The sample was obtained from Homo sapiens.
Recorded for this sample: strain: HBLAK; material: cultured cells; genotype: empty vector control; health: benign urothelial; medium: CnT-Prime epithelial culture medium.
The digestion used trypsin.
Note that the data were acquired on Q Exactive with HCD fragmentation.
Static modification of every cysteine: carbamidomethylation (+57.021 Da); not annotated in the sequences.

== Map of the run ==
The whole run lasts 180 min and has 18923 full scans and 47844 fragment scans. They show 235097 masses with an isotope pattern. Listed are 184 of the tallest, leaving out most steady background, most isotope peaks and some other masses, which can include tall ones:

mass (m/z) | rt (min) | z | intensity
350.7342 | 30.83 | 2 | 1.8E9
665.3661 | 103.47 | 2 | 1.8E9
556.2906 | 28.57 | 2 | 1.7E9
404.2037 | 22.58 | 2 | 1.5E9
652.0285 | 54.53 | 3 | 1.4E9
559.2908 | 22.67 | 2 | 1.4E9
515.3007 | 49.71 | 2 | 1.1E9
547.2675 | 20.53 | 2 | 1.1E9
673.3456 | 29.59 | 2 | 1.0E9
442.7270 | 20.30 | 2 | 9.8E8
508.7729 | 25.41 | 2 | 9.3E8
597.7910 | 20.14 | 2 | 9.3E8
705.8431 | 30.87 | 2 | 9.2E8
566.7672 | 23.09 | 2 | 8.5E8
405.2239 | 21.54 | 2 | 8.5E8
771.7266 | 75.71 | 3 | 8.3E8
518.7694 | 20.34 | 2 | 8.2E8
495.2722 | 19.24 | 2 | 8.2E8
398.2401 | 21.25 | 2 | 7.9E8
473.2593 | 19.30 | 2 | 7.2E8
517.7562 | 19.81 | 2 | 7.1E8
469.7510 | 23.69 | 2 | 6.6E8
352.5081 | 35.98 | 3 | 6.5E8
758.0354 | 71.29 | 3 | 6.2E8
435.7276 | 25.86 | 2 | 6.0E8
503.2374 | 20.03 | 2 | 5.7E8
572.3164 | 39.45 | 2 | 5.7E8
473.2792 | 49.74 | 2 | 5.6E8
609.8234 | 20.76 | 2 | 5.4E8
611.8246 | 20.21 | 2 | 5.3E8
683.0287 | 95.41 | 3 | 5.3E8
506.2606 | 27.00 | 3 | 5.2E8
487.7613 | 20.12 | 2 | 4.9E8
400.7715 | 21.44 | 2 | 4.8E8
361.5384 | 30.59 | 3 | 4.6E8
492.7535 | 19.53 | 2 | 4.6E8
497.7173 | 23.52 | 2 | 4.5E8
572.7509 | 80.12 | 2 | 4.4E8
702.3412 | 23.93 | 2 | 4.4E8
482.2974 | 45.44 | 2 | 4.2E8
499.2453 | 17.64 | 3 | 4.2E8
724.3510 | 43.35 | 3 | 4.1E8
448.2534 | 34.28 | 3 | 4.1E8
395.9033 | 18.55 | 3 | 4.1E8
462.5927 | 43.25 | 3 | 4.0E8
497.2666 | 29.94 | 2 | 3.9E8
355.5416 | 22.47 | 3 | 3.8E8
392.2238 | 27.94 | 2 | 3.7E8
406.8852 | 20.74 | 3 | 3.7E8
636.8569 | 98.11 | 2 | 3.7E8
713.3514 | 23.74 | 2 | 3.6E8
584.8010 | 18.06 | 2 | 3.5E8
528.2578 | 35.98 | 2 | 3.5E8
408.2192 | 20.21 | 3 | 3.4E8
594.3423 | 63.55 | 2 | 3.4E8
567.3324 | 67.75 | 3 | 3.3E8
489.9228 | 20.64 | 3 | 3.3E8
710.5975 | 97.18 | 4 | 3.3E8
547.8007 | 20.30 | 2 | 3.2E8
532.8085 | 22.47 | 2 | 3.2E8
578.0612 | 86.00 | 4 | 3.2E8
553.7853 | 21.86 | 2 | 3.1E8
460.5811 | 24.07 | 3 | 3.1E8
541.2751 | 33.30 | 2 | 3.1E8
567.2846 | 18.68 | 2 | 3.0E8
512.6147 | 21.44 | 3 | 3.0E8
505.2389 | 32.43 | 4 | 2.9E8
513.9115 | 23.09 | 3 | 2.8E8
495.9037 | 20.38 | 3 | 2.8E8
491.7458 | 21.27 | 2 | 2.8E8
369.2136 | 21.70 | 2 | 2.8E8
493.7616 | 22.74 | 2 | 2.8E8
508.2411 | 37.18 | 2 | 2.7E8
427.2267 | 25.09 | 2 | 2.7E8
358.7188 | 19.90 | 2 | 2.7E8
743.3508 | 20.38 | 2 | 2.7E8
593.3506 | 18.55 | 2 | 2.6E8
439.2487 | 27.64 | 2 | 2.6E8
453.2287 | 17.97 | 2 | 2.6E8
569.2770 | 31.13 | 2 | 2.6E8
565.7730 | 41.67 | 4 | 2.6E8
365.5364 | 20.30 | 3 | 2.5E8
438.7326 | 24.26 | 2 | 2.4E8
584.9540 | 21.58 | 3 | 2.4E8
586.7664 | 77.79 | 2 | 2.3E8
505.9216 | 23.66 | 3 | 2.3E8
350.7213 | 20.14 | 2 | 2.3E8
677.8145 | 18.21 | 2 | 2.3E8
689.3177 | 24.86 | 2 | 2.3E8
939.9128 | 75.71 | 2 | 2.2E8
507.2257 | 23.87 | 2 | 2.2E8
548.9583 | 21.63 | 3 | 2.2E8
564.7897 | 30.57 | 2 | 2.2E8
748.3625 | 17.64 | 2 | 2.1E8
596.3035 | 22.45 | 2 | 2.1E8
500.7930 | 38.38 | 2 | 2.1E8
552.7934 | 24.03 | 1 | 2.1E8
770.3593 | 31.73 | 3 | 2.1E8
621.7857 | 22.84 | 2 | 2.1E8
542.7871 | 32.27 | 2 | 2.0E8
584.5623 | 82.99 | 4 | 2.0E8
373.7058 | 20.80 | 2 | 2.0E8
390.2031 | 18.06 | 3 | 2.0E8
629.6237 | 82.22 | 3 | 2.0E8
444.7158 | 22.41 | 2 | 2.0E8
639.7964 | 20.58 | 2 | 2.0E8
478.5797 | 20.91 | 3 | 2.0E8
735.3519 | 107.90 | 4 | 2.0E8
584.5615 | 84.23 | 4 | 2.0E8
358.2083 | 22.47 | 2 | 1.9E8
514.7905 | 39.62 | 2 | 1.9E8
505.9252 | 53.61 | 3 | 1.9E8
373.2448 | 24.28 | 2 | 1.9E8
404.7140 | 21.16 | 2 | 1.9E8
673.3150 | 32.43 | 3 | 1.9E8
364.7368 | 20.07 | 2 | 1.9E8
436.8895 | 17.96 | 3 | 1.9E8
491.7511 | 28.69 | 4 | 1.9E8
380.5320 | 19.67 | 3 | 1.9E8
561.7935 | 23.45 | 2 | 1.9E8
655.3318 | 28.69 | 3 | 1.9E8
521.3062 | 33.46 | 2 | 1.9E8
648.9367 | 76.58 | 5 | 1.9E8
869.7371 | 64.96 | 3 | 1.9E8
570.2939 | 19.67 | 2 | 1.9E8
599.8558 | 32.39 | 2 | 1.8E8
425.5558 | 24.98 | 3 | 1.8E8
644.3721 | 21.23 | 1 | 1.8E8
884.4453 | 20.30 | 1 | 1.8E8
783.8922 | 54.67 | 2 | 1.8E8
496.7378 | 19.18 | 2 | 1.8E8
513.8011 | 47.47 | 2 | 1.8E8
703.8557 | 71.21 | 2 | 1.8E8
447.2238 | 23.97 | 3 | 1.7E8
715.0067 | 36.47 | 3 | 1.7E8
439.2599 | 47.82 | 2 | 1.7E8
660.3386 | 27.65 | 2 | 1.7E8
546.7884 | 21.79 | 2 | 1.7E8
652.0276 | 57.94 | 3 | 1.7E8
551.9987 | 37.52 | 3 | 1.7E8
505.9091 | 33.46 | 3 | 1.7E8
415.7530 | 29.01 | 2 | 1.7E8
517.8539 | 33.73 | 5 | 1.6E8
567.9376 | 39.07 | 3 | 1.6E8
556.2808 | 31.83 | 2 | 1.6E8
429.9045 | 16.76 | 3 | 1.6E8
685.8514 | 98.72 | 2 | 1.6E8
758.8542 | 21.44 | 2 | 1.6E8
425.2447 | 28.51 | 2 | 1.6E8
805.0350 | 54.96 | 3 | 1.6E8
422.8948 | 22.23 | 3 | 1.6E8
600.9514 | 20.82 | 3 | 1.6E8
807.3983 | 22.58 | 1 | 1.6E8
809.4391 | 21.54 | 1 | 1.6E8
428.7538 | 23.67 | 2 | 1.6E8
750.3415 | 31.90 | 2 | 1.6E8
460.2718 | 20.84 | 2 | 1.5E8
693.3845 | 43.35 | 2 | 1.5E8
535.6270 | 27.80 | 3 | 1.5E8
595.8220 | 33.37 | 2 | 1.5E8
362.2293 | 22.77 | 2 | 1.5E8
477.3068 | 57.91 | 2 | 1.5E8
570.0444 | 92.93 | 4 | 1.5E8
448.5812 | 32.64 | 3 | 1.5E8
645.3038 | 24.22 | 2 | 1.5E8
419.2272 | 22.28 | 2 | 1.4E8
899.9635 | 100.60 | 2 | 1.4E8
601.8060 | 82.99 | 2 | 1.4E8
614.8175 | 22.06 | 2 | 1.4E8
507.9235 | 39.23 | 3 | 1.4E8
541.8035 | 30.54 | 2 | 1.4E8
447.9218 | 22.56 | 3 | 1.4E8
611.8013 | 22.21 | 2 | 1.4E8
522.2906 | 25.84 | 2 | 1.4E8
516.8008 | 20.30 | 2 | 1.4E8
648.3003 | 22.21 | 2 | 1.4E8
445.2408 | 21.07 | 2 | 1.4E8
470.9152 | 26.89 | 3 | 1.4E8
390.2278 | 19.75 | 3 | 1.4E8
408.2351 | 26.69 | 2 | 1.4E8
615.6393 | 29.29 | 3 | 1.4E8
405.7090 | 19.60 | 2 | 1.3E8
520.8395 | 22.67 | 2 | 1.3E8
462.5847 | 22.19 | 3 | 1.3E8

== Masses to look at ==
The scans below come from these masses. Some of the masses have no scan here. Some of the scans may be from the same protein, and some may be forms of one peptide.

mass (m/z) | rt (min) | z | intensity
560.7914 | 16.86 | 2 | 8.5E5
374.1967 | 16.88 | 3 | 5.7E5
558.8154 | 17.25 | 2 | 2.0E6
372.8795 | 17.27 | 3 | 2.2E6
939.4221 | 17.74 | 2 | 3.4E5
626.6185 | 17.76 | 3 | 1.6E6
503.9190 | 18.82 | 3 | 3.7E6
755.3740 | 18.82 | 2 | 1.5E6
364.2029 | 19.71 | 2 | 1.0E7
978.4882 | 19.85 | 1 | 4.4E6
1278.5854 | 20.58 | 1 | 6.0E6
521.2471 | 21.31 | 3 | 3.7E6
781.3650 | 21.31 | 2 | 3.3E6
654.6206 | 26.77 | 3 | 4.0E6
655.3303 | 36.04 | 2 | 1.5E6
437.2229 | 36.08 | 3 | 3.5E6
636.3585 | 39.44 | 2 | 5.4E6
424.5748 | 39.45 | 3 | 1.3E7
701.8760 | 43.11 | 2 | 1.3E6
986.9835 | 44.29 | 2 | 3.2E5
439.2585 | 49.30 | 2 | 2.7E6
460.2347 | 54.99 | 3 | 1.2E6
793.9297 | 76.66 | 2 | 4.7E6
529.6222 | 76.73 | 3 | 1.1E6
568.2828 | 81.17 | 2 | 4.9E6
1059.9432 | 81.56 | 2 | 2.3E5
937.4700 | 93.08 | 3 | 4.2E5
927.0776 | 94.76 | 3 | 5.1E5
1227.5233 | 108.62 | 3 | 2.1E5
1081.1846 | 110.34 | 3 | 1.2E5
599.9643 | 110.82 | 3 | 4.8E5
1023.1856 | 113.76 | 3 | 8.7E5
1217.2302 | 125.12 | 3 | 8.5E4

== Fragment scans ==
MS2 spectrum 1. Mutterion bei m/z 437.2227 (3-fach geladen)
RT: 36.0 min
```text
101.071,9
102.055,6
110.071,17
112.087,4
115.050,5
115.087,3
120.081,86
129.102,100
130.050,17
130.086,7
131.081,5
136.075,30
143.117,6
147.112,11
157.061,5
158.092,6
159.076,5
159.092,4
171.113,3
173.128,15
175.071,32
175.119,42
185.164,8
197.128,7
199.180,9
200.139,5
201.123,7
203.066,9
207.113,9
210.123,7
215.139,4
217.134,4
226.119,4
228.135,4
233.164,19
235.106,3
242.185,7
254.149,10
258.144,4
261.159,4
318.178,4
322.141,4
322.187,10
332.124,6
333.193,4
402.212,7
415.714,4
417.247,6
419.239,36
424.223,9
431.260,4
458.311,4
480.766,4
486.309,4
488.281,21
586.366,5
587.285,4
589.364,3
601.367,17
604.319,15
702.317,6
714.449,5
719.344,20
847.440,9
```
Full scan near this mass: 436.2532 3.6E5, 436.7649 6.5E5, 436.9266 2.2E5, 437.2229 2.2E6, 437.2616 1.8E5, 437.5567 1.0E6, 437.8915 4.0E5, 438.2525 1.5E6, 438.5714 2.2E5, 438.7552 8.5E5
Proposed peptide: DSFLKDGQPFR
Posterior probability: 99%
Alternatives: none close
Protein: Beta-galactosidase (GLB1, P16278)
Fragment matches: 120.081 imm. F; 175.119 y1; 419.239 y3; 175.071 a2; 719.344 y6; 233.164 internal FL-CO; 604.319 y5; 322.187 y2; 101.071 imm. Q; 207.113 internal SF-CO; 847.440 y7; 424.223 y7^2; 203.066 b2; 242.185 internal LK; 210.123 y3^2; 402.212 y3-NH3; 158.092 y1-NH3; 702.317 y6-NH3; 332.124 b3-H2O; 261.159 internal FL; 112.087 imm. R-NH3; 480.766 y8^2; 415.714 y7-NH3^2; 226.119 internal QP; 322.141 a3; 235.106 internal SF
Apparently also in the isolation window: GTLLALER, 2+, precursor 436.76. Ions: 159.076 b2; 417.247 y3; 488.281 y4; 601.367 y5; 714.449 y6

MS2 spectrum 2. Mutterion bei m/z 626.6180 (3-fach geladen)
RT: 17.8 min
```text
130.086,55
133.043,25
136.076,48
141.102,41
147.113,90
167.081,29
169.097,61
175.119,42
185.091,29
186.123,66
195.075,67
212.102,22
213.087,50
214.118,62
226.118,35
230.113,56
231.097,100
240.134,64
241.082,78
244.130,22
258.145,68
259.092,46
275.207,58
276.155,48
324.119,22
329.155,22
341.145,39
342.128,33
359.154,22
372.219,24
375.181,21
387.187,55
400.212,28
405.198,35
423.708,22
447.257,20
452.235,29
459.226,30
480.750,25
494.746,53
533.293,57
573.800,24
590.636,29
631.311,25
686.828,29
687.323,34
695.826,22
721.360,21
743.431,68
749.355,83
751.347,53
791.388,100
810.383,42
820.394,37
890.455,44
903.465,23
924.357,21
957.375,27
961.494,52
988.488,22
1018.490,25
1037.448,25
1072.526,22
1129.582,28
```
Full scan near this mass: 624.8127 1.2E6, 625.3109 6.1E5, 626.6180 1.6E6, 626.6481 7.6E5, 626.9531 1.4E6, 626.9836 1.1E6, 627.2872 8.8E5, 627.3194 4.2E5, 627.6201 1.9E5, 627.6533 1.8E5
Proposed peptide: EETQEDKDCPIKEEK
Posterior probability: 99%
Alternatives: none close
Protein: Tyrosine-protein phosphatase non-receptor type 1 (PTPN1, P18031)
Fragment matches: 231.097 a2; 147.113 y1; 241.082 b2-H2O; 258.145 y2-H2O; 743.431 y6; 533.293 y4; 230.113 internal TQ; 387.187 y3-H2O; 130.086 y1-NH3; 751.347 y12-NH3^2; 276.155 y2; 259.092 b2; 810.383 y13^2; 341.145 internal ETQ-H2O; 405.198 y3; 687.323 y11-NH3^2; 342.128 b3-H2O; 686.828 y11-H2O^2; 452.235 y7^2; 957.375 b8-H2O; 1018.490 y8; 631.311 y10^2; 133.043 imm. C(cam); 573.800 y9^2; 372.219 y6^2; 903.465 y7; 695.826 y11^2; 212.102 internal TQ-H2O; 244.130 internal DK; 359.154 internal ETQ

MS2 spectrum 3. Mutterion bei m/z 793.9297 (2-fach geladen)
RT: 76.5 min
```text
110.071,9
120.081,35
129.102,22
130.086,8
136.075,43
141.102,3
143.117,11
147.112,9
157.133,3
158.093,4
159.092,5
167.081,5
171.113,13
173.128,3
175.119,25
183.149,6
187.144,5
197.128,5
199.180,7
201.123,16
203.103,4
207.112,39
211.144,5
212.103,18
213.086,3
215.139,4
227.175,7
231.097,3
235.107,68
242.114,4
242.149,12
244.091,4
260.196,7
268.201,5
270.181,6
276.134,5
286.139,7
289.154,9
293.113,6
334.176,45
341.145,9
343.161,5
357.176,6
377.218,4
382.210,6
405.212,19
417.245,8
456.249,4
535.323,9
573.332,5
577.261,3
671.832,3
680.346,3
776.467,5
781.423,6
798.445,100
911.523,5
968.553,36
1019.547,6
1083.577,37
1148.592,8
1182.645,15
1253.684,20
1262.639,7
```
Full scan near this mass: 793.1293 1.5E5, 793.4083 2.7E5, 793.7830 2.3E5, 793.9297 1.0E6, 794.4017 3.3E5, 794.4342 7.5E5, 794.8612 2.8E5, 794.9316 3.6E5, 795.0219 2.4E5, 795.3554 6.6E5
Proposed peptide: AYVAVDGIPQGVLER
Posterior probability: 99%
Alternatives: none close
Protein: Beta-galactosidase (GLB1, P16278)
Fragment matches: 798.445 y7; 235.107 b2; 334.176 b3; 136.075 imm. Y; 207.112 a2; 1083.577 y10; 968.553 y9; 175.119 y1; 1253.684 y12; 405.212 b4; 1182.645 y11; 171.113 internal VA; 143.117 internal VA-CO; 417.245 y3; 286.139 internal AVD; 270.181 internal VAV; 781.423 y7-NH3; 183.149 internal IP-CO; 382.210 internal PQGV; 911.523 y8; 343.161 internal AVDG; 211.144 internal IP; 573.332 y5; 377.218 a4; 158.093 y1-NH3
Apparently also in the isolation window: DIPNENELQFQIK, 2+, precursor 794.40. Ions: 147.112 y1; 260.196 y2; 535.323 y4; 776.467 y6; 1019.547 y8; 1148.592 y9; 1262.639 y10

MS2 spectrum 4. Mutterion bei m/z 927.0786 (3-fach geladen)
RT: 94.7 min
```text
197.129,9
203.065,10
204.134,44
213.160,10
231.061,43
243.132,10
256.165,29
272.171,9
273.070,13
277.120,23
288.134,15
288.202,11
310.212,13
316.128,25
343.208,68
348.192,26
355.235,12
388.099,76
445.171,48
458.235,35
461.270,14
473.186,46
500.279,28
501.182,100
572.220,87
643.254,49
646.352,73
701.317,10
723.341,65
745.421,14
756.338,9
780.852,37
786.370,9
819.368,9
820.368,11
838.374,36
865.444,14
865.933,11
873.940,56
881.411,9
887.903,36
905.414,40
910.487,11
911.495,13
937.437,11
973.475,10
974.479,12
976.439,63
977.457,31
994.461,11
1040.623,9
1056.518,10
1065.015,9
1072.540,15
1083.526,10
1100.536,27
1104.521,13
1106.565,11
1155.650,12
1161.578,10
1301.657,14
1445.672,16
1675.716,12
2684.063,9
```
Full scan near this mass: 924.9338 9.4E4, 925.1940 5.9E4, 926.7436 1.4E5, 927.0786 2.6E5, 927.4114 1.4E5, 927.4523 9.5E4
Proposed peptide: [Acetyl]-DDDIAALVVDNGSGMCKAGFAGDDAPR
Posterior probability: 99%
Alternatives: none close
Protein: Actin, cytoplasmic 1 (ACTB, P60709)
Fragment matches: 501.182 b4; 572.220 b5; 388.099 b3; 343.208 y3; 976.439 y10; 643.254 b6; 473.186 a4; 905.414 y9; 458.235 y4; 256.165 internal IAA; 273.070 b2; 1104.521 y11; 355.235 internal AALV; 1675.716 b16; 701.317 y7; 272.171 y2; 756.338 b7

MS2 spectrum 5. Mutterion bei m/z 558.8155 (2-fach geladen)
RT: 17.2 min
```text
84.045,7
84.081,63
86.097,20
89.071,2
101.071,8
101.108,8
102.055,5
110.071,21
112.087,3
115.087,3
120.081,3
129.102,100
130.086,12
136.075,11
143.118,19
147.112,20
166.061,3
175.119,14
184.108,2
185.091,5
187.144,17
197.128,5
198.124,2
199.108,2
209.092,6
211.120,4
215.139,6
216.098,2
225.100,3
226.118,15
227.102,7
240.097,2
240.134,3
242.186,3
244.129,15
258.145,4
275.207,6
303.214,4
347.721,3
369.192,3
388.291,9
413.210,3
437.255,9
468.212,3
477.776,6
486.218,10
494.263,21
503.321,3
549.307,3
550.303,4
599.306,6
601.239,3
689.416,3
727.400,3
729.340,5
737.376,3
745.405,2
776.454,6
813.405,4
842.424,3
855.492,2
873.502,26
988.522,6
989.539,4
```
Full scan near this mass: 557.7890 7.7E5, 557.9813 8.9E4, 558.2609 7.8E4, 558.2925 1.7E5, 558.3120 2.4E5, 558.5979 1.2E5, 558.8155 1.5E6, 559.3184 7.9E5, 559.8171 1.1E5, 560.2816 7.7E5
Proposed peptide: KDPSSVDIKK
Posterior probability: 99%
Alternatives: none close
Protein: Tyrosine-protein phosphatase non-receptor type 1 (PTPN1, P18031)
Fragment matches: 129.102 y1-H2O; 84.081 imm. K-NH3; 873.502 y8; 147.112 y1; 86.097 imm. L/I; 226.118 b2-H2O; 244.129 b2; 130.086 y1-NH3; 486.218 internal PSSVD; 437.255 y8^2; 388.291 y3; 101.108 a1; 227.102 b2-NH3; 599.306 internal PSSVDI; 275.207 y2; 988.522 y9; 776.454 y7; 729.340 b7; 550.303 precursor-NH3^2; 689.416 y6; 503.321 y4; 842.424 b8; 855.492 y8-H2O

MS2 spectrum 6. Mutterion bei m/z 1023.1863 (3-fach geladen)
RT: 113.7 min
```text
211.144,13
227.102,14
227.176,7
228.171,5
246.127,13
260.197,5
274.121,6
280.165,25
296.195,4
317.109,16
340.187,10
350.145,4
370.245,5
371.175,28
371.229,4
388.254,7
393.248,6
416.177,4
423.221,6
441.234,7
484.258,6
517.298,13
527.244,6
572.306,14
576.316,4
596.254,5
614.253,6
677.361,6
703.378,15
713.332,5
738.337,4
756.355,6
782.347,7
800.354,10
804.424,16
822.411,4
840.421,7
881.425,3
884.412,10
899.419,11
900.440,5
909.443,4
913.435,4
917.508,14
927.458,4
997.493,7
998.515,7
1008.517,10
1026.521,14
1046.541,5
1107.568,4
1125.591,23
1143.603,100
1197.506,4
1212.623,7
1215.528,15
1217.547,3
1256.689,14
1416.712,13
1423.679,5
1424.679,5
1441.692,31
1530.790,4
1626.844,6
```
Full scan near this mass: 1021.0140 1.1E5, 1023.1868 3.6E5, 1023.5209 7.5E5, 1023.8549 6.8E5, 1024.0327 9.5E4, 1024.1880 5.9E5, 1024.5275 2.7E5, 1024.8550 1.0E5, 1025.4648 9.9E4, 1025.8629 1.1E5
Proposed peptide: LLPDHTYSVVSGGDPLCIPELTWEQLK
Posterior probability: 99%
Alternatives: none close
Protein: Presequence protease, mitochondrial (PITRM1, Q5JRX3)
Fragment matches: 1143.603 y9; 1441.692 b14; 371.175 internal PLC; 1125.591 b10; 317.109 internal SGGD; 804.424 y6; 703.378 y5; 227.102 internal PE; 572.306 y9^2; 917.508 y7; 1256.689 y10; 1026.521 b9; 211.144 internal LP; 246.127 internal LC-CO; 517.298 y4; 1416.712 y11; 340.187 internal IPE; 1008.517 b9-H2O; 840.421 b7; 227.176 b2; 1212.623 b11; 441.234 internal PELT; 388.254 y3; 1626.844 y13; 756.355 internal PELTWE; 484.258 internal PLCI; 677.361 b6; 274.121 internal LC; 614.253 internal PDHTY; 1424.679 b14-H2O+i; 1046.541 y8; 370.245 y3-H2O; 260.197 y2; 1423.679 b14-H2O; 822.411 b7-H2O; 909.443 b8-H2O; 371.229 y3-NH3; 927.458 b8; 350.145 internal PDH; 576.316 b5

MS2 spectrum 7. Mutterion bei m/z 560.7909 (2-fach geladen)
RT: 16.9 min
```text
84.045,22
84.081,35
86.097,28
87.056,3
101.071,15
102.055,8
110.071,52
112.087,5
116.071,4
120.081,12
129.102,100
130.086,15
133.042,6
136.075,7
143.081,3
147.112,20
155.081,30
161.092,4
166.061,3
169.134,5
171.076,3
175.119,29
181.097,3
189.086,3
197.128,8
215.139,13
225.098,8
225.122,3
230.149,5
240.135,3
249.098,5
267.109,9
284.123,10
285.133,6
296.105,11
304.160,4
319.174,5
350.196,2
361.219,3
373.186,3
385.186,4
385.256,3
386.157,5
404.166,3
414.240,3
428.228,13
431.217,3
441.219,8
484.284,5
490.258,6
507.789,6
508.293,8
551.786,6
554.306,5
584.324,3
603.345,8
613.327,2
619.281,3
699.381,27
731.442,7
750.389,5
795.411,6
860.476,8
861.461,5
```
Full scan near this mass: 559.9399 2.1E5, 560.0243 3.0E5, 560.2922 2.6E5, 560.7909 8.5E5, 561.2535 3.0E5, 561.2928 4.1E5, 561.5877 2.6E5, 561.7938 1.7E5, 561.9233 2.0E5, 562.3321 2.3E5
Proposed peptide: ELQHEHSLK
Posterior probability: 99%
Alternatives: none close
Protein: Protocadherin Fat 1 (FAT1, Q14517)
Fragment matches: 129.102 y1-H2O; 110.071 imm. H; 84.081 imm. K-NH3; 86.097 imm. L/I; 84.045 imm. E-H2O; 147.112 y1; 101.071 imm. Q; 130.086 y1-NH3; 215.139 a2; 102.055 a1; 551.786 precursor-H2O^2; 750.389 y6; 386.157 internal HEH-H2O; 484.284 y4; 619.281 b5-H2O; 431.217 y7-NH3^2; 404.166 internal HEH; 225.122 b2-H2O; 613.327 y5

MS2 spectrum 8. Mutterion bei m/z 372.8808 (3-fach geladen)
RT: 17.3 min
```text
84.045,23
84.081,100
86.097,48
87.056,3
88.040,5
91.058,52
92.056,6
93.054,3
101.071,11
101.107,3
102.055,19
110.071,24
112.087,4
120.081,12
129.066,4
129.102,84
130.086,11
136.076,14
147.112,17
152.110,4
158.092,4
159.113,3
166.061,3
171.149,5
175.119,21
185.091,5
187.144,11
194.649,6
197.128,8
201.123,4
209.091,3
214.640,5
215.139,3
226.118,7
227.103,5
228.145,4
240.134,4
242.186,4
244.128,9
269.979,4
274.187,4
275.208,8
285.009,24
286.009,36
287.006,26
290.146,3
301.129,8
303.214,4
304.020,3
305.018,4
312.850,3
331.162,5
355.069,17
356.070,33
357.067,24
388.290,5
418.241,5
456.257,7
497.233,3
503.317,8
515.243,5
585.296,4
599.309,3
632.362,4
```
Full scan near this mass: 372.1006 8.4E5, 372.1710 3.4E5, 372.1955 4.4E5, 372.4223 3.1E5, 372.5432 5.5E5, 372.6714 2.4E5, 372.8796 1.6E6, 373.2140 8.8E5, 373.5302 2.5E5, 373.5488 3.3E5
The same neutral mass as scan 5, in a different charge state and at about the same time. Recurring here: scan 5's b2, y1, y2, y3 and y4.
Proposed peptide: KDPSSVDIKK
Posterior probability: 99%
Alternatives: none close
Protein: Tyrosine-protein phosphatase non-receptor type 1 (PTPN1, P18031)
Fragment matches: 84.081 imm. K-NH3; 129.102 y1-H2O; 86.097 imm. L/I; 147.112 y1; 130.086 y1-NH3; 244.128 b2; 503.317 y4; 275.208 y2; 226.118 b2-H2O; 194.649 y3^2; 388.290 y3; 515.243 b5; 227.103 b2-NH3; 88.040 imm. D; 101.107 a1; 497.233 b5-H2O

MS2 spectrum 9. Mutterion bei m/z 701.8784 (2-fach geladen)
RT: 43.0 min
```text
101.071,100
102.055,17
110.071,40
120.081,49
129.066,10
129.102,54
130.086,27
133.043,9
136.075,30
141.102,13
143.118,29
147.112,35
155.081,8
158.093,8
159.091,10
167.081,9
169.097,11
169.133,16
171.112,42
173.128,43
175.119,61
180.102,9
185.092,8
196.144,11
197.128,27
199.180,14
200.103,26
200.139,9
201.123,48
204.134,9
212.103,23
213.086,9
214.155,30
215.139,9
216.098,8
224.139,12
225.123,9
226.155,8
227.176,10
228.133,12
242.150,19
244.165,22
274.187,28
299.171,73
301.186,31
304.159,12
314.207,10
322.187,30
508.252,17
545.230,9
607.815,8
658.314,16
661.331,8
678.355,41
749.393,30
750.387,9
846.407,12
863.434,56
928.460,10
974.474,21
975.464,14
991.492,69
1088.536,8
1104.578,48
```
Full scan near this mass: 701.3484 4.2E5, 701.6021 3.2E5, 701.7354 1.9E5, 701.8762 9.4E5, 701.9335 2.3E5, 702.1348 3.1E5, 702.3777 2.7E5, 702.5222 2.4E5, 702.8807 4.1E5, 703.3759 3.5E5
Proposed peptide: VAQIQNAGLGEFR
Posterior probability: 99%
Alternatives: none close
Protein: Pre-mRNA-splicing factor ISY1 homolog (ISY1, Q9ULR0)
Fragment matches: 101.071 imm. Q; 299.171 b3; 991.492 y9; 175.119 y1; 863.434 y8; 120.081 imm. F; 1104.578 y10; 171.112 b2; 678.355 y6; 322.187 y2; 749.393 y7; 143.118 a2; 974.474 y9-NH3; 242.150 internal AGL; 102.055 imm. E; 508.252 y4; 846.407 y8-NH3; 228.133 internal GLG; 661.331 y6-NH3; 158.093 y1-NH3; 607.815 y11-H2O^2

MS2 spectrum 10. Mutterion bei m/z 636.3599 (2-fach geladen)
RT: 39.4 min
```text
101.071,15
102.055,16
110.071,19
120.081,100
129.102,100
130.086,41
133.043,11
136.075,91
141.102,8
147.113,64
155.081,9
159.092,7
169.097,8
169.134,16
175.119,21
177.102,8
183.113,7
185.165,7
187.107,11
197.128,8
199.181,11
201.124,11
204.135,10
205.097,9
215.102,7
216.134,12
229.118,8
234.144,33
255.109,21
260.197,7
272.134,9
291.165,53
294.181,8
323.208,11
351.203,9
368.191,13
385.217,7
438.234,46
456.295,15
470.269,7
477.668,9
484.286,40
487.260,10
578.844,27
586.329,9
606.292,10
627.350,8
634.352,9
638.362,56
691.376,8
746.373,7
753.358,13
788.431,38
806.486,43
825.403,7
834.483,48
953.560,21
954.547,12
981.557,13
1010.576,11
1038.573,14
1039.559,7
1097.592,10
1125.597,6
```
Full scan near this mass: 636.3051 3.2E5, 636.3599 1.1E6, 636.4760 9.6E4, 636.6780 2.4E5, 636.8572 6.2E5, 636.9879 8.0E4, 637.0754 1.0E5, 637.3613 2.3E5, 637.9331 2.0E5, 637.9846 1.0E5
Proposed peptide: DRLVPGPVFGSK
Posterior probability: 99%
Alternatives: none close
Protein: Vesicular integral-membrane protein VIP36 (LMAN2, Q12907)
Fragment matches: 129.102 y1-H2O; 120.081 imm. F; 147.113 y1; 638.362 b6; 291.165 y3; 834.483 b8; 438.234 y4; 806.486 a8; 130.086 y1-NH3; 484.286 b4; 788.431 y8; 234.144 y2; 578.844 y11^2; 255.109 b2-NH3; 953.560 a9; 169.134 internal VP-CO; 456.295 a4; 1038.573 b10; 981.557 b9; 368.191 b3-NH3; 216.134 y2-H2O; 1010.576 a10; 205.097 internal FG; 634.352 y6; 272.134 b2; 155.081 internal PG; 351.203 internal VPGP; 627.350 precursor-H2O^2; 197.128 internal VP; 691.376 y7; 177.102 internal FG-CO; 385.217 b3; 1125.597 b11

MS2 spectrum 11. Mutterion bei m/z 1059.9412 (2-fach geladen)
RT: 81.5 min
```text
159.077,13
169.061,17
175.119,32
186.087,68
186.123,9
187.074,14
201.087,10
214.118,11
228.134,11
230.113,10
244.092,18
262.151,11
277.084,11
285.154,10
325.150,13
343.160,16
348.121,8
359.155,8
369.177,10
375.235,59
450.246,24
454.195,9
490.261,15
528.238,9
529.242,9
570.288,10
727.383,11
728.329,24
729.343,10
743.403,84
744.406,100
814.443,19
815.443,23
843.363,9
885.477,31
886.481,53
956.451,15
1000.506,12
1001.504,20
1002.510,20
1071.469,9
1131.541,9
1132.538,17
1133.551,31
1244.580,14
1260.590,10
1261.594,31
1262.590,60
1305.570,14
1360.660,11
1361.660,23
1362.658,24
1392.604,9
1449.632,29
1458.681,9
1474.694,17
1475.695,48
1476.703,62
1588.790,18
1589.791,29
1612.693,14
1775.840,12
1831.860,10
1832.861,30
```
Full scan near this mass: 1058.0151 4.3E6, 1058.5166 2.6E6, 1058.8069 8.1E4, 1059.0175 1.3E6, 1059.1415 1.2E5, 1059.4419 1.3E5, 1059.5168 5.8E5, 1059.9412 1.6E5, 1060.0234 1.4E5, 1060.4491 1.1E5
Proposed peptide: none found

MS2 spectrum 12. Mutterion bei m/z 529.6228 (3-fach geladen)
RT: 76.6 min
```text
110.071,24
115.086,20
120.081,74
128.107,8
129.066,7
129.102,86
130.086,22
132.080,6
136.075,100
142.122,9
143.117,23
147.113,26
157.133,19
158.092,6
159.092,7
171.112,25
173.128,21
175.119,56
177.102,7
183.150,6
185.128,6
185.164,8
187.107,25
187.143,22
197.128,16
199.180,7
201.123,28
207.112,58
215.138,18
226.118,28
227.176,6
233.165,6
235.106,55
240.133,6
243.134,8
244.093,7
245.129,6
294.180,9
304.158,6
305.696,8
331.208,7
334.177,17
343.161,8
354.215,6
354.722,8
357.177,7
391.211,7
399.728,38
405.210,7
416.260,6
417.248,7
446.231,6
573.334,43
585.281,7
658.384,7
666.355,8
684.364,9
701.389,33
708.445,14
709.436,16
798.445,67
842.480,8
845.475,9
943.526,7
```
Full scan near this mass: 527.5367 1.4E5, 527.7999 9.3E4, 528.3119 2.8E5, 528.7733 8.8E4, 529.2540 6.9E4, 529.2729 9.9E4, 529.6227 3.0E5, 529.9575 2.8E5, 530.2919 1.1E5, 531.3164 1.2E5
Same neutral mass as scan 3, in a different charge state and at about the same time. Shared peaks include scan 3's b2, b3, b4, y1, y3, y5 and y7.
Proposed peptide: AYVAVDGIPQGVLER
Posterior probability: 99%
Alternatives: none close
Protein: Beta-galactosidase (GLB1, P16278)
Fragment matches: 136.075 imm. Y; 798.445 y7; 207.112 a2; 175.119 y1; 235.106 b2; 573.334 y5; 399.728 y7^2; 701.389 y6; 226.118 internal PQ; 171.112 internal VA; 143.117 internal VA-CO; 215.138 internal LE-CO; 334.177 b3; 684.364 y6-NH3; 343.161 internal AVDG; 243.134 internal LE; 417.248 y3; 405.210 b4; 391.211 y7-NH3^2; 304.158 y2; 158.092 y1-NH3

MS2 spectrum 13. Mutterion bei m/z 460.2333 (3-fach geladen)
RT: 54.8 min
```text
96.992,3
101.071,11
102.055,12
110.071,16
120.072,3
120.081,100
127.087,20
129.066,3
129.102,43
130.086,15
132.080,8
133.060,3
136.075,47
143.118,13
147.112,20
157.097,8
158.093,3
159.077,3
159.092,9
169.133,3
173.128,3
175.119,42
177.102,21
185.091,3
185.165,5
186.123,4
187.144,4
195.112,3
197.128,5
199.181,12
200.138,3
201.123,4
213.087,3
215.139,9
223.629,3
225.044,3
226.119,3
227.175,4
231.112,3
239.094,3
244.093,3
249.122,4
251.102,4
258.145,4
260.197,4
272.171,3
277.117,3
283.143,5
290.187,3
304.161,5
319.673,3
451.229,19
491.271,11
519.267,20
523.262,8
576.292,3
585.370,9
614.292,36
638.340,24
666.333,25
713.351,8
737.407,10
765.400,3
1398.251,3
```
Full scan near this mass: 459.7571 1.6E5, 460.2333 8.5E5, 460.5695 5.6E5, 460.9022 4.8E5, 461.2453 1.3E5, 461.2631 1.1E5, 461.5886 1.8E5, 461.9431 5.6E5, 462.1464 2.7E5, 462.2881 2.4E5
Proposed peptide: SRGFAFVYFER
Posterior probability: 99%
Alternatives: none close
Protein: Transformer-2 protein homolog alpha (TRA2A, Q13595)
Fragment matches: 120.081 imm. F; 136.075 imm. Y; 175.119 y1; 614.292 y4; 666.333 b6; 638.340 a6; 519.267 b5; 451.229 y3; 102.055 imm. E; 491.271 a5; 737.407 a7; 304.161 y2; 249.122 internal FE-CO; 765.400 b7; 158.093 y1-NH3; 226.119 y3^2; 277.117 internal FE

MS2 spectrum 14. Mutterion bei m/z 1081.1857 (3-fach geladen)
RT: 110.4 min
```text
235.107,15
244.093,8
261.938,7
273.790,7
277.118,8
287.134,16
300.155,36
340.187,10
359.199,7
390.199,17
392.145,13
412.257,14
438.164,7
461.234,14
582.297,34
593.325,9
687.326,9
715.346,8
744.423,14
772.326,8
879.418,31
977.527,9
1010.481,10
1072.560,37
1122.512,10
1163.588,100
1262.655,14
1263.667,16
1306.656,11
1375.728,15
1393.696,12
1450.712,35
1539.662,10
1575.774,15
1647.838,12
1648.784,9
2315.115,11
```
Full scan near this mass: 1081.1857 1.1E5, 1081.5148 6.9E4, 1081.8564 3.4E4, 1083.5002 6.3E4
Proposed peptide: AIDFEYYGYLDEDDGVIVPLEQEYEKK selected as M+1
Posterior probability: 60%
Alternatives: none close
Protein: Pre-mRNA-splicing factor ISY1 homolog (ISY1, Q9ULR0), if the peptide is right
Fragment matches: 1163.588 y9; 300.155 b3; 582.297 y9^2; 1263.667 y10+i; 1375.728 y11; 1262.655 y10; 392.145 internal DFE; 340.187 internal PLE

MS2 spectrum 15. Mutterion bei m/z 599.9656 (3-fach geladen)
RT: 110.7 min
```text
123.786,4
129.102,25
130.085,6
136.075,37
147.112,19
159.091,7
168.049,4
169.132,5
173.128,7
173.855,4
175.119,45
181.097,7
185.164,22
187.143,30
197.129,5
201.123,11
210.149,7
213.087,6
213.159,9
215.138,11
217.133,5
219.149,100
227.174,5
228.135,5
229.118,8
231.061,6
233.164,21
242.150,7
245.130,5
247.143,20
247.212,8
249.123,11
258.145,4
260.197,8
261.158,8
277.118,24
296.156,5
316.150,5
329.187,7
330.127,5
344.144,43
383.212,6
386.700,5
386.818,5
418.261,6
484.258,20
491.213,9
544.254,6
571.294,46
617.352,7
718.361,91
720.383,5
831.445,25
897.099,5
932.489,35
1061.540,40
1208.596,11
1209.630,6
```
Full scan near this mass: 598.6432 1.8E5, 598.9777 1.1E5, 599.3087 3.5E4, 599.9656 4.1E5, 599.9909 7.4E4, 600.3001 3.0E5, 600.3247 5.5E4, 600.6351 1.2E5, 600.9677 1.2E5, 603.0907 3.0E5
Proposed peptide: FVDDLFETIFSTAHR
Posterior probability: 99%
Alternatives: none close
Protein: Plexin-A1 (PLXNA1, Q9UIW2) (or a close relative)
Fragment matches: 219.149 a2; 718.361 y6; 571.294 y5; 175.119 y1; 344.144 internal DDL; 1061.540 y9; 932.489 y8; 187.143 internal TI-CO; 831.445 y7; 277.118 internal FE; 233.164 internal LF-CO; 484.258 y4; 247.143 b2; 1208.596 y10; 215.138 internal TI; 249.123 internal FE-CO; 201.123 internal DL-CO; 491.213 internal DDLF; 261.158 internal LF; 229.118 internal DL; 383.212 y3; 231.061 internal DD; 197.129 internal TI-H2O; 330.127 internal VDD

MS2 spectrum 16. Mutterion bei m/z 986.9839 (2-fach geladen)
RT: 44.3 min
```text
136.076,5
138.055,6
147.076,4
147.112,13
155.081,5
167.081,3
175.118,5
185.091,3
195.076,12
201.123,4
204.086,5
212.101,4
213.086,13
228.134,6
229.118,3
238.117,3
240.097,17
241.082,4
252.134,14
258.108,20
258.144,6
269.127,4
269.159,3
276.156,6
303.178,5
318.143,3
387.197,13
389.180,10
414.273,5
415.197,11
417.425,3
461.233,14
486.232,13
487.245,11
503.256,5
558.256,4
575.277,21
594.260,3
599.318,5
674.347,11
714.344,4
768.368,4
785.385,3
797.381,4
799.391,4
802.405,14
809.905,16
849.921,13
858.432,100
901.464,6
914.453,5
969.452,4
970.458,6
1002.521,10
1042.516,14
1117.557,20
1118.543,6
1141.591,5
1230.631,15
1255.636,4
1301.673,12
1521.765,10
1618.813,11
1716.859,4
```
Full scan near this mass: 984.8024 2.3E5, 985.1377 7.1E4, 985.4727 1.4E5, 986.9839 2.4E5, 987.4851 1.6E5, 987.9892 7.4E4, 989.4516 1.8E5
Proposed peptide: EQPPGYAIDTVQVNGQEK
Posterior probability: 99%
Alternatives: none close
Protein: Mitochondrial Rho GTPase 2 (RHOT2, Q8IXI1)
Fragment matches: 858.432 y16^2; 575.277 y5; 1117.557 y10; 258.108 b2; 240.097 b2-H2O; 809.905 y15^2; 1230.631 y11; 252.134 internal PPG; 802.405 y7; 461.233 y4; 849.921 y16-NH3^2; 147.112 y1; 486.232 internal PPGYA; 1301.673 y12; 674.347 y6; 1618.813 y15; 415.197 internal PPGY; 389.180 internal PGYA; 1521.765 y14; 1002.521 y9; 228.134 internal VQ; 258.144 y2-H2O; 276.156 y2; 901.464 y8; 136.076 imm. Y; 599.318 internal PPGYAI; 155.081 internal PG; 558.256 y5-NH3; 201.123 internal TV; 241.082 b2-NH3; 785.385 y7-NH3; 229.118 internal ID; 318.143 internal PGY

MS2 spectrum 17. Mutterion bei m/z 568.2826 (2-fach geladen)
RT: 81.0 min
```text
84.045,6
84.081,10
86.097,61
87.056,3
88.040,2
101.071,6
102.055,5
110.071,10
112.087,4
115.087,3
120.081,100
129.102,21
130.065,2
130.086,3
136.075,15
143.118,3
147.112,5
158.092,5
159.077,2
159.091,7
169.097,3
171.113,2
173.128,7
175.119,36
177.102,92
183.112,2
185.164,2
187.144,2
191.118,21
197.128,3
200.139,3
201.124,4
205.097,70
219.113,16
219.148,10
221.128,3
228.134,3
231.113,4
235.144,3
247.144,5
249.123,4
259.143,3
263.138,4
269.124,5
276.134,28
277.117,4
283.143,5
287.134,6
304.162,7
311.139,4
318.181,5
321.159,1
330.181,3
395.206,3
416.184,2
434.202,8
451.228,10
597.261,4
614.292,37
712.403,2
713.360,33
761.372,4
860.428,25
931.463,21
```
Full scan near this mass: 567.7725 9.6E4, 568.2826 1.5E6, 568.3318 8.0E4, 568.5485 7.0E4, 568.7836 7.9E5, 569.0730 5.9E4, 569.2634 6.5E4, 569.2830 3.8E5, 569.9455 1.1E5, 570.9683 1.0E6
Relative to scan 13, the neutral mass is about 243.13 Da lighter. Shared peaks include scan 13's y1, y2, y3 and y4. Shifted by that mass: that scan's b5 to 276.134 (b3 here).
Proposed peptide: GFAFVYFER
Posterior probability: 99%
Alternatives: none close
Protein: Transformer-2 protein homolog alpha (TRA2A, Q13595)
Fragment matches: 120.081 imm. F; 177.102 a2; 205.097 b2; 614.292 y4; 175.119 y1; 713.360 y5; 276.134 b3; 860.428 y6; 931.463 y7; 191.118 internal FA-CO; 219.113 internal FA; 136.075 imm. Y; 219.148 internal FV-CO; 451.228 y3; 434.202 y3-NH3; 304.162 y2; 287.134 y2-NH3; 84.045 imm. E-H2O; 247.144 internal FV; 158.092 y1-NH3; 283.143 internal YF-CO; 102.055 imm. E; 318.181 internal AFV; 597.261 y4-NH3; 277.117 internal FE; 249.123 internal FE-CO; 311.139 internal YF; 112.087 imm. R-NH3; 263.138 internal VY; 235.144 internal VY-CO

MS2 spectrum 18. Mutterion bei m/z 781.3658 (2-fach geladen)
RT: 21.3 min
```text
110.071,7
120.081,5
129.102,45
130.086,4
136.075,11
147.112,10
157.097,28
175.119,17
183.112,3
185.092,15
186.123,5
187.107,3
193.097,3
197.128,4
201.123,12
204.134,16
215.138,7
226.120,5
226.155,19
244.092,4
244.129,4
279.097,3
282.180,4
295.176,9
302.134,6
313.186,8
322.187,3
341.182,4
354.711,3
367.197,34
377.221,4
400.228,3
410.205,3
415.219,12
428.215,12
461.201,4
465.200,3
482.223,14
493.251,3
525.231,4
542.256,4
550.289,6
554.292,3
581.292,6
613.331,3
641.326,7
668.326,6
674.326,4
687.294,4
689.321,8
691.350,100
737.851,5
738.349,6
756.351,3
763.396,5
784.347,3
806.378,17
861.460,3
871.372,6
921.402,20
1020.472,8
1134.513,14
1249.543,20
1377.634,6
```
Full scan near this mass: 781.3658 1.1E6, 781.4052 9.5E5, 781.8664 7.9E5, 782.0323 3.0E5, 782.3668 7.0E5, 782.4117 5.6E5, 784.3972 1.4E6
Proposed peptide: SPKDNVDDPTGNFR
Posterior probability: 99%
Alternatives: none close
Protein: Vesicular integral-membrane protein VIP36 (LMAN2, Q12907)
Fragment matches: 691.350 y6; 157.097 a2; 921.402 y8; 1249.543 y11; 226.155 internal PK; 806.378 y7; 175.119 y1; 185.092 b2; 1134.513 y10; 428.215 b4; 295.176 b3-H2O; 689.321 y12^2; 313.186 b3; 1020.472 y9; 641.326 b6; 871.372 b8; 738.349 y13^2+i; 1377.634 y12; 120.081 imm. F; 737.851 y13^2; 674.326 y6-NH3; 244.129 internal KD; 542.256 b5; 461.201 y8^2; 341.182 internal PKD; 525.231 b5-NH3; 493.251 y4; 410.205 b4-H2O; 613.331 a6; 322.187 y2; 756.351 b7; 554.292 internal PKDNV

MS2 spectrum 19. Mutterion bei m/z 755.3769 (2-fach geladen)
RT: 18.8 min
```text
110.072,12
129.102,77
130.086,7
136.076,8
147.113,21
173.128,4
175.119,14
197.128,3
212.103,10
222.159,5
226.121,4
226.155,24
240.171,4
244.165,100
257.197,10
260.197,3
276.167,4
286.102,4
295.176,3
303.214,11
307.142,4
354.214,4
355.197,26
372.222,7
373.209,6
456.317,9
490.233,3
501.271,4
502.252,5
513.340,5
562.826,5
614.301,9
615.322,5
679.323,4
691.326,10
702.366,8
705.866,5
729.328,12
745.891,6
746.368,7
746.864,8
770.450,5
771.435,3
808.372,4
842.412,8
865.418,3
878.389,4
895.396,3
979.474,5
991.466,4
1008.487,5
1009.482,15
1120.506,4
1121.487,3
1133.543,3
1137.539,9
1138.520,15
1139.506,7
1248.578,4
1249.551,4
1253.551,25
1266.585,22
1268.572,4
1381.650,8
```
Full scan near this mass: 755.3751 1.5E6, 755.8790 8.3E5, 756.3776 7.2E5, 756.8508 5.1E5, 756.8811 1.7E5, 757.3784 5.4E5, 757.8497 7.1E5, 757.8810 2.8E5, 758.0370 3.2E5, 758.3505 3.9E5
Proposed peptide: KKDEGSYSLEEPK
Posterior probability: 99%
Alternatives: none close
Protein: Syndecan-1 (SDC1, P18827)
Fragment matches: 244.165 y2; 129.102 y1-H2O; 355.197 b3-NH3; 1253.551 y11; 226.155 y2-H2O; 1266.585 b11; 147.113 y1; 1138.520 y10; 1009.482 y9; 257.197 b2; 691.326 y12^2; 1137.539 b10; 1381.650 y12; 136.076 imm. Y; 702.366 y6; 746.864 precursor-NH3^2; 746.368 precursor-H2O^2; 372.222 b3; 130.086 y1-NH3; 373.209 y3; 502.252 y4; 1008.487 b9; 501.271 b4; 1120.506 b10-NH3; 991.466 b9-NH3; 1248.578 b11-H2O; 1249.551 b11-NH3; 240.171 b2-NH3; 878.389 b8-NH3; 808.372 b7; 354.214 b3-H2O; 865.418 y7; 1121.487 y10-NH3

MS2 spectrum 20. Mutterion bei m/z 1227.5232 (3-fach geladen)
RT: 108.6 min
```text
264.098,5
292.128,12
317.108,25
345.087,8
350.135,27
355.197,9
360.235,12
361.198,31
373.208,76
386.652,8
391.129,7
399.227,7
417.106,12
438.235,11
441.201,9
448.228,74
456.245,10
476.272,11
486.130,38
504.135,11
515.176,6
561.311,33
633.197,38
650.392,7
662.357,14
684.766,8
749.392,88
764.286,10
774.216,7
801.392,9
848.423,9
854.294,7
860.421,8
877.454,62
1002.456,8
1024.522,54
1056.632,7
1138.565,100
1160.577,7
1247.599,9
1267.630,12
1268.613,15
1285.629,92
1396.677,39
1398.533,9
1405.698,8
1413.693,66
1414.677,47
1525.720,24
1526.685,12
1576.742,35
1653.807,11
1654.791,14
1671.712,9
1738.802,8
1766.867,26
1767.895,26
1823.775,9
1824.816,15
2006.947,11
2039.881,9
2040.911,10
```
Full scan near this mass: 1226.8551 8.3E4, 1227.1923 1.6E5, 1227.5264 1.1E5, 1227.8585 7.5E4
Proposed peptide: SNDCETFWDKDQLTDSCYQFNFQSTLSWR selected as M+2
Posterior probability: 90%
Alternatives: SNDCETFWDKDQ[Deamidated]LTDSCYQFNFQSTLSWR selected as M+1 10%
Protein: C-type mannose receptor 2 (MRC2, Q9UBG0)
Fragment matches for the first candidate: 1138.565 y9; 1285.629 y10; 749.392 y6; 448.228 y3; 1413.693 y11; 877.454 y7; 1024.522 y8; 1396.677 y11-NH3; 1576.742 y12; 561.311 y4; 361.198 y2; 317.108 b3; 1268.613 y10-NH3; 662.357 y5; 292.128 internal YQ; 1267.630 y10-H2O; 2039.881 y16; 1398.533 b11; 860.421 y7-NH3; 854.294 b7; 391.129 internal CET

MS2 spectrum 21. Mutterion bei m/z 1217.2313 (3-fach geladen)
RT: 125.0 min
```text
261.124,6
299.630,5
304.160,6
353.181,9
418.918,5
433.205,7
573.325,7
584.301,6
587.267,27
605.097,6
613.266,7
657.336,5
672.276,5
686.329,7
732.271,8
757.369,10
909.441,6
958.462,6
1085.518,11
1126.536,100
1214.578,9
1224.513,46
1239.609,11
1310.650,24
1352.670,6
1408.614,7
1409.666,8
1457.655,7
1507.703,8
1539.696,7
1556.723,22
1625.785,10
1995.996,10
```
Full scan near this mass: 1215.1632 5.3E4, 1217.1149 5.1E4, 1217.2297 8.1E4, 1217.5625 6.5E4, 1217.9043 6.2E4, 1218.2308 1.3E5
Proposed peptide: AQEDDLKWVEENVPSSVTDVALPALLDS[Phospho]DEER
Posterior probability: 85%
Alternatives: none close
Protein: Transmembrane protein 87A (TMEM87A, Q8NBN3)
Fragment matches: 1126.536 y10-H3PO4; 1224.513 y10; 587.267 internal PSSVTD; 1310.650 y12-H3PO4; 1556.723 b13; 1239.609 y11-H3PO4; 1085.518 b9; 1625.785 y15-H3PO4; 1995.996 y19-H3PO4; 1214.578 b10; 1507.703 y13; 732.271 y6-H3PO4; 1457.655 b12; 1539.696 b13-NH3; 433.205 y3; 1408.614 y12; 304.160 y2; 958.462 y8-H3PO4; 672.276 b6

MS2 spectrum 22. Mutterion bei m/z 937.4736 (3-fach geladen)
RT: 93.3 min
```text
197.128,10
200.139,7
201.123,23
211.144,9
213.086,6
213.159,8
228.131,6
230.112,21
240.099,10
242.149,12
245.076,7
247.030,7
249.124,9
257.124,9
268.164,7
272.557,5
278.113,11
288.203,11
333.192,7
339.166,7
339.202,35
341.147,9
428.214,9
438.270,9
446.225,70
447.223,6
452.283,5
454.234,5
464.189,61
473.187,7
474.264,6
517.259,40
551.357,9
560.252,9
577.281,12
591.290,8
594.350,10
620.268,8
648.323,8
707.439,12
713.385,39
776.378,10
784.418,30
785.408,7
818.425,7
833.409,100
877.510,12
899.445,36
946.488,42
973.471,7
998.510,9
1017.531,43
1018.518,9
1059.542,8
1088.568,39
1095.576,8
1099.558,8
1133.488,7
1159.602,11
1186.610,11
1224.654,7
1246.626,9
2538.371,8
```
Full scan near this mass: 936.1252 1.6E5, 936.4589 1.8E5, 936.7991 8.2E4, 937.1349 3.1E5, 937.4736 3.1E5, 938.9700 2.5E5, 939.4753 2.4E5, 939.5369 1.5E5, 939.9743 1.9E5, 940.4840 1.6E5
Proposed peptide: FTQQDIDEAKLSVFSTVDAPVAPSDK selected as M+2
Posterior probability: 90%
Alternatives: none close
Protein: Presequence protease, mitochondrial (PITRM1, Q5JRX3)
Fragment matches: 446.225 y4; 946.488 b17-H2O^2; 517.259 y5; 713.385 y7; 899.445 y9; 339.202 internal APVA; 784.418 y8; 1186.610 y12; 428.214 y4-H2O; 249.124 b2; 998.510 y10; 1099.558 y11; 620.268 b5; 268.164 internal APV; 473.187 internal DIDE

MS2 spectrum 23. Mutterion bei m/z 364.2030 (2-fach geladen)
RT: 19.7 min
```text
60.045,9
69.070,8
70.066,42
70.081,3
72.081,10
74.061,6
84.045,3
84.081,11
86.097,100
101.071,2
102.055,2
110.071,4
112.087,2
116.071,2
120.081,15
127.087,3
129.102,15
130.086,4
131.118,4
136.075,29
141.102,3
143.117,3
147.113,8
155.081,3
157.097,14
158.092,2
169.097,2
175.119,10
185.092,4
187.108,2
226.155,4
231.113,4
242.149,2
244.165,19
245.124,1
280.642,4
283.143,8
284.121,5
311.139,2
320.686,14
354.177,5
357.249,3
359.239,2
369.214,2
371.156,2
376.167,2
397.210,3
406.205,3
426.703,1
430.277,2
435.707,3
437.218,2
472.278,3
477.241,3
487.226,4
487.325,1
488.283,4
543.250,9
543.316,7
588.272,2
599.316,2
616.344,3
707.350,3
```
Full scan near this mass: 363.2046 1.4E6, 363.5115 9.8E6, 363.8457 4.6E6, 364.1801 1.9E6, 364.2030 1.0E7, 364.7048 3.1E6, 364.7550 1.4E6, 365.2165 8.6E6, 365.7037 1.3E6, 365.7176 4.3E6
Proposed peptide: SPAPVEK
Posterior probability: 90%
Alternatives: none close
Protein: Zinc finger protein 608 (ZNF608, Q9ULD9) (or a close relative)
Fragment matches: 70.066 imm. P; 129.102 y1-H2O; 157.097 a2; 320.686 y6^2; 84.081 imm. K-NH3; 72.081 imm. V; 60.045 a1; 147.113 y1; 543.316 y5; 185.092 b2; 130.086 y1-NH3; 397.210 internal APVE; 84.045 imm. E-H2O; 472.278 y4; 102.055 imm. E

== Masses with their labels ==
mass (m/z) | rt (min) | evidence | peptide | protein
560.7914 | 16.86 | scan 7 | ELQHEHSLK | FAT1
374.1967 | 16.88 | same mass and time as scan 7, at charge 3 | ELQHEHSLK | FAT1
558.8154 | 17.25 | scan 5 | KDPSSVDIKK | PTPN1
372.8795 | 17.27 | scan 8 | KDPSSVDIKK | PTPN1
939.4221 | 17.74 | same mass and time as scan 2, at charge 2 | EETQEDKDCPIKEEK | PTPN1
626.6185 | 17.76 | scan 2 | EETQEDKDCPIKEEK | PTPN1
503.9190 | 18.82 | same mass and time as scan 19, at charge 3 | KKDEGSYSLEEPK | SDC1
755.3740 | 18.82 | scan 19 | KKDEGSYSLEEPK | SDC1
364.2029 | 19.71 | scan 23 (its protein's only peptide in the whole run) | SPAPVEK | ZNF608 (or a close relative) (rests on one peptide)
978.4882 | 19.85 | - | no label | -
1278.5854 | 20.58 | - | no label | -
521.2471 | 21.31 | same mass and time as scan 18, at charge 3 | SPKDNVDDPTGNFR | LMAN2
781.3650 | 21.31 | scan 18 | SPKDNVDDPTGNFR | LMAN2
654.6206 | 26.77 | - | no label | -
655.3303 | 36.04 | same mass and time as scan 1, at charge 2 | DSFLKDGQPFR | GLB1
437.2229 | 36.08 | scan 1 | DSFLKDGQPFR | GLB1
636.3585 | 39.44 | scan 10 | DRLVPGPVFGSK | LMAN2
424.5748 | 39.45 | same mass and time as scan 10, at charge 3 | DRLVPGPVFGSK | LMAN2
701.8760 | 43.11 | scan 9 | VAQIQNAGLGEFR | ISY1
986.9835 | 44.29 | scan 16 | EQPPGYAIDTVQVNGQEK | RHOT2
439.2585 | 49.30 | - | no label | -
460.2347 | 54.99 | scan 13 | SRGFAFVYFER | TRA2A
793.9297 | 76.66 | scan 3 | AYVAVDGIPQGVLER | GLB1
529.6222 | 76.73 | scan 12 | AYVAVDGIPQGVLER | GLB1
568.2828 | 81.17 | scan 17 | GFAFVYFER | TRA2A
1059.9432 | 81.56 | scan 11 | no label | -
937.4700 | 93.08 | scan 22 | FTQQDIDEAKLSVFSTVDAPVAPSDK selected as M+2 | PITRM1
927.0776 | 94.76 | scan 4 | [Acetyl]-DDDIAALVVDNGSGMCKAGFAGDDAPR | ACTB
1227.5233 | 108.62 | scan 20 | SNDCETFWDKDQLTDSCYQFNFQSTLSWR selected as M+2 | MRC2
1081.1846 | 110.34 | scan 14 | AIDFEYYGYLDEDDGVIVPLEQEYEKK selected as M+1 (uncertain) | ISY1, if the peptide is right
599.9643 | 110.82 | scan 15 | FVDDLFETIFSTAHR | PLXNA1 (or a close relative)
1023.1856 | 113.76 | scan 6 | LLPDHTYSVVSGGDPLCIPELTWEQLK | PITRM1
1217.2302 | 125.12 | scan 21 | AQEDDLKWVEENVPSSVTDVALPALLDS[Phospho]DEER | TMEM87A

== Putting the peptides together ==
- Scans 1, 3 and 12: 2 peptides of Beta-galactosidase (GLB1, P16278). These scans cover residues 39-49 and 443-457 of its 677 residues.
- Scans 2, 5 and 8: 2 peptides of Tyrosine-protein phosphatase non-receptor type 1 (PTPN1, P18031). These scans cover residues 239-248 and 336-350 of its 435 residues.
- Scans 6 and 22: 2 peptides of Presequence protease, mitochondrial (PITRM1, Q5JRX3). These scans cover residues 225-251 and 947-972 of its 1037 residues.
- Scans 10 and 18: 2 peptides of Vesicular integral-membrane protein VIP36 (LMAN2, Q12907). These scans cover residues 140-151 and 301-314 of its 356 residues.
- Scans 13 and 17: 2 peptides of Transformer-2 protein homolog alpha (TRA2A, Q13595). These scans cover residues 159-169 of its 282 residues.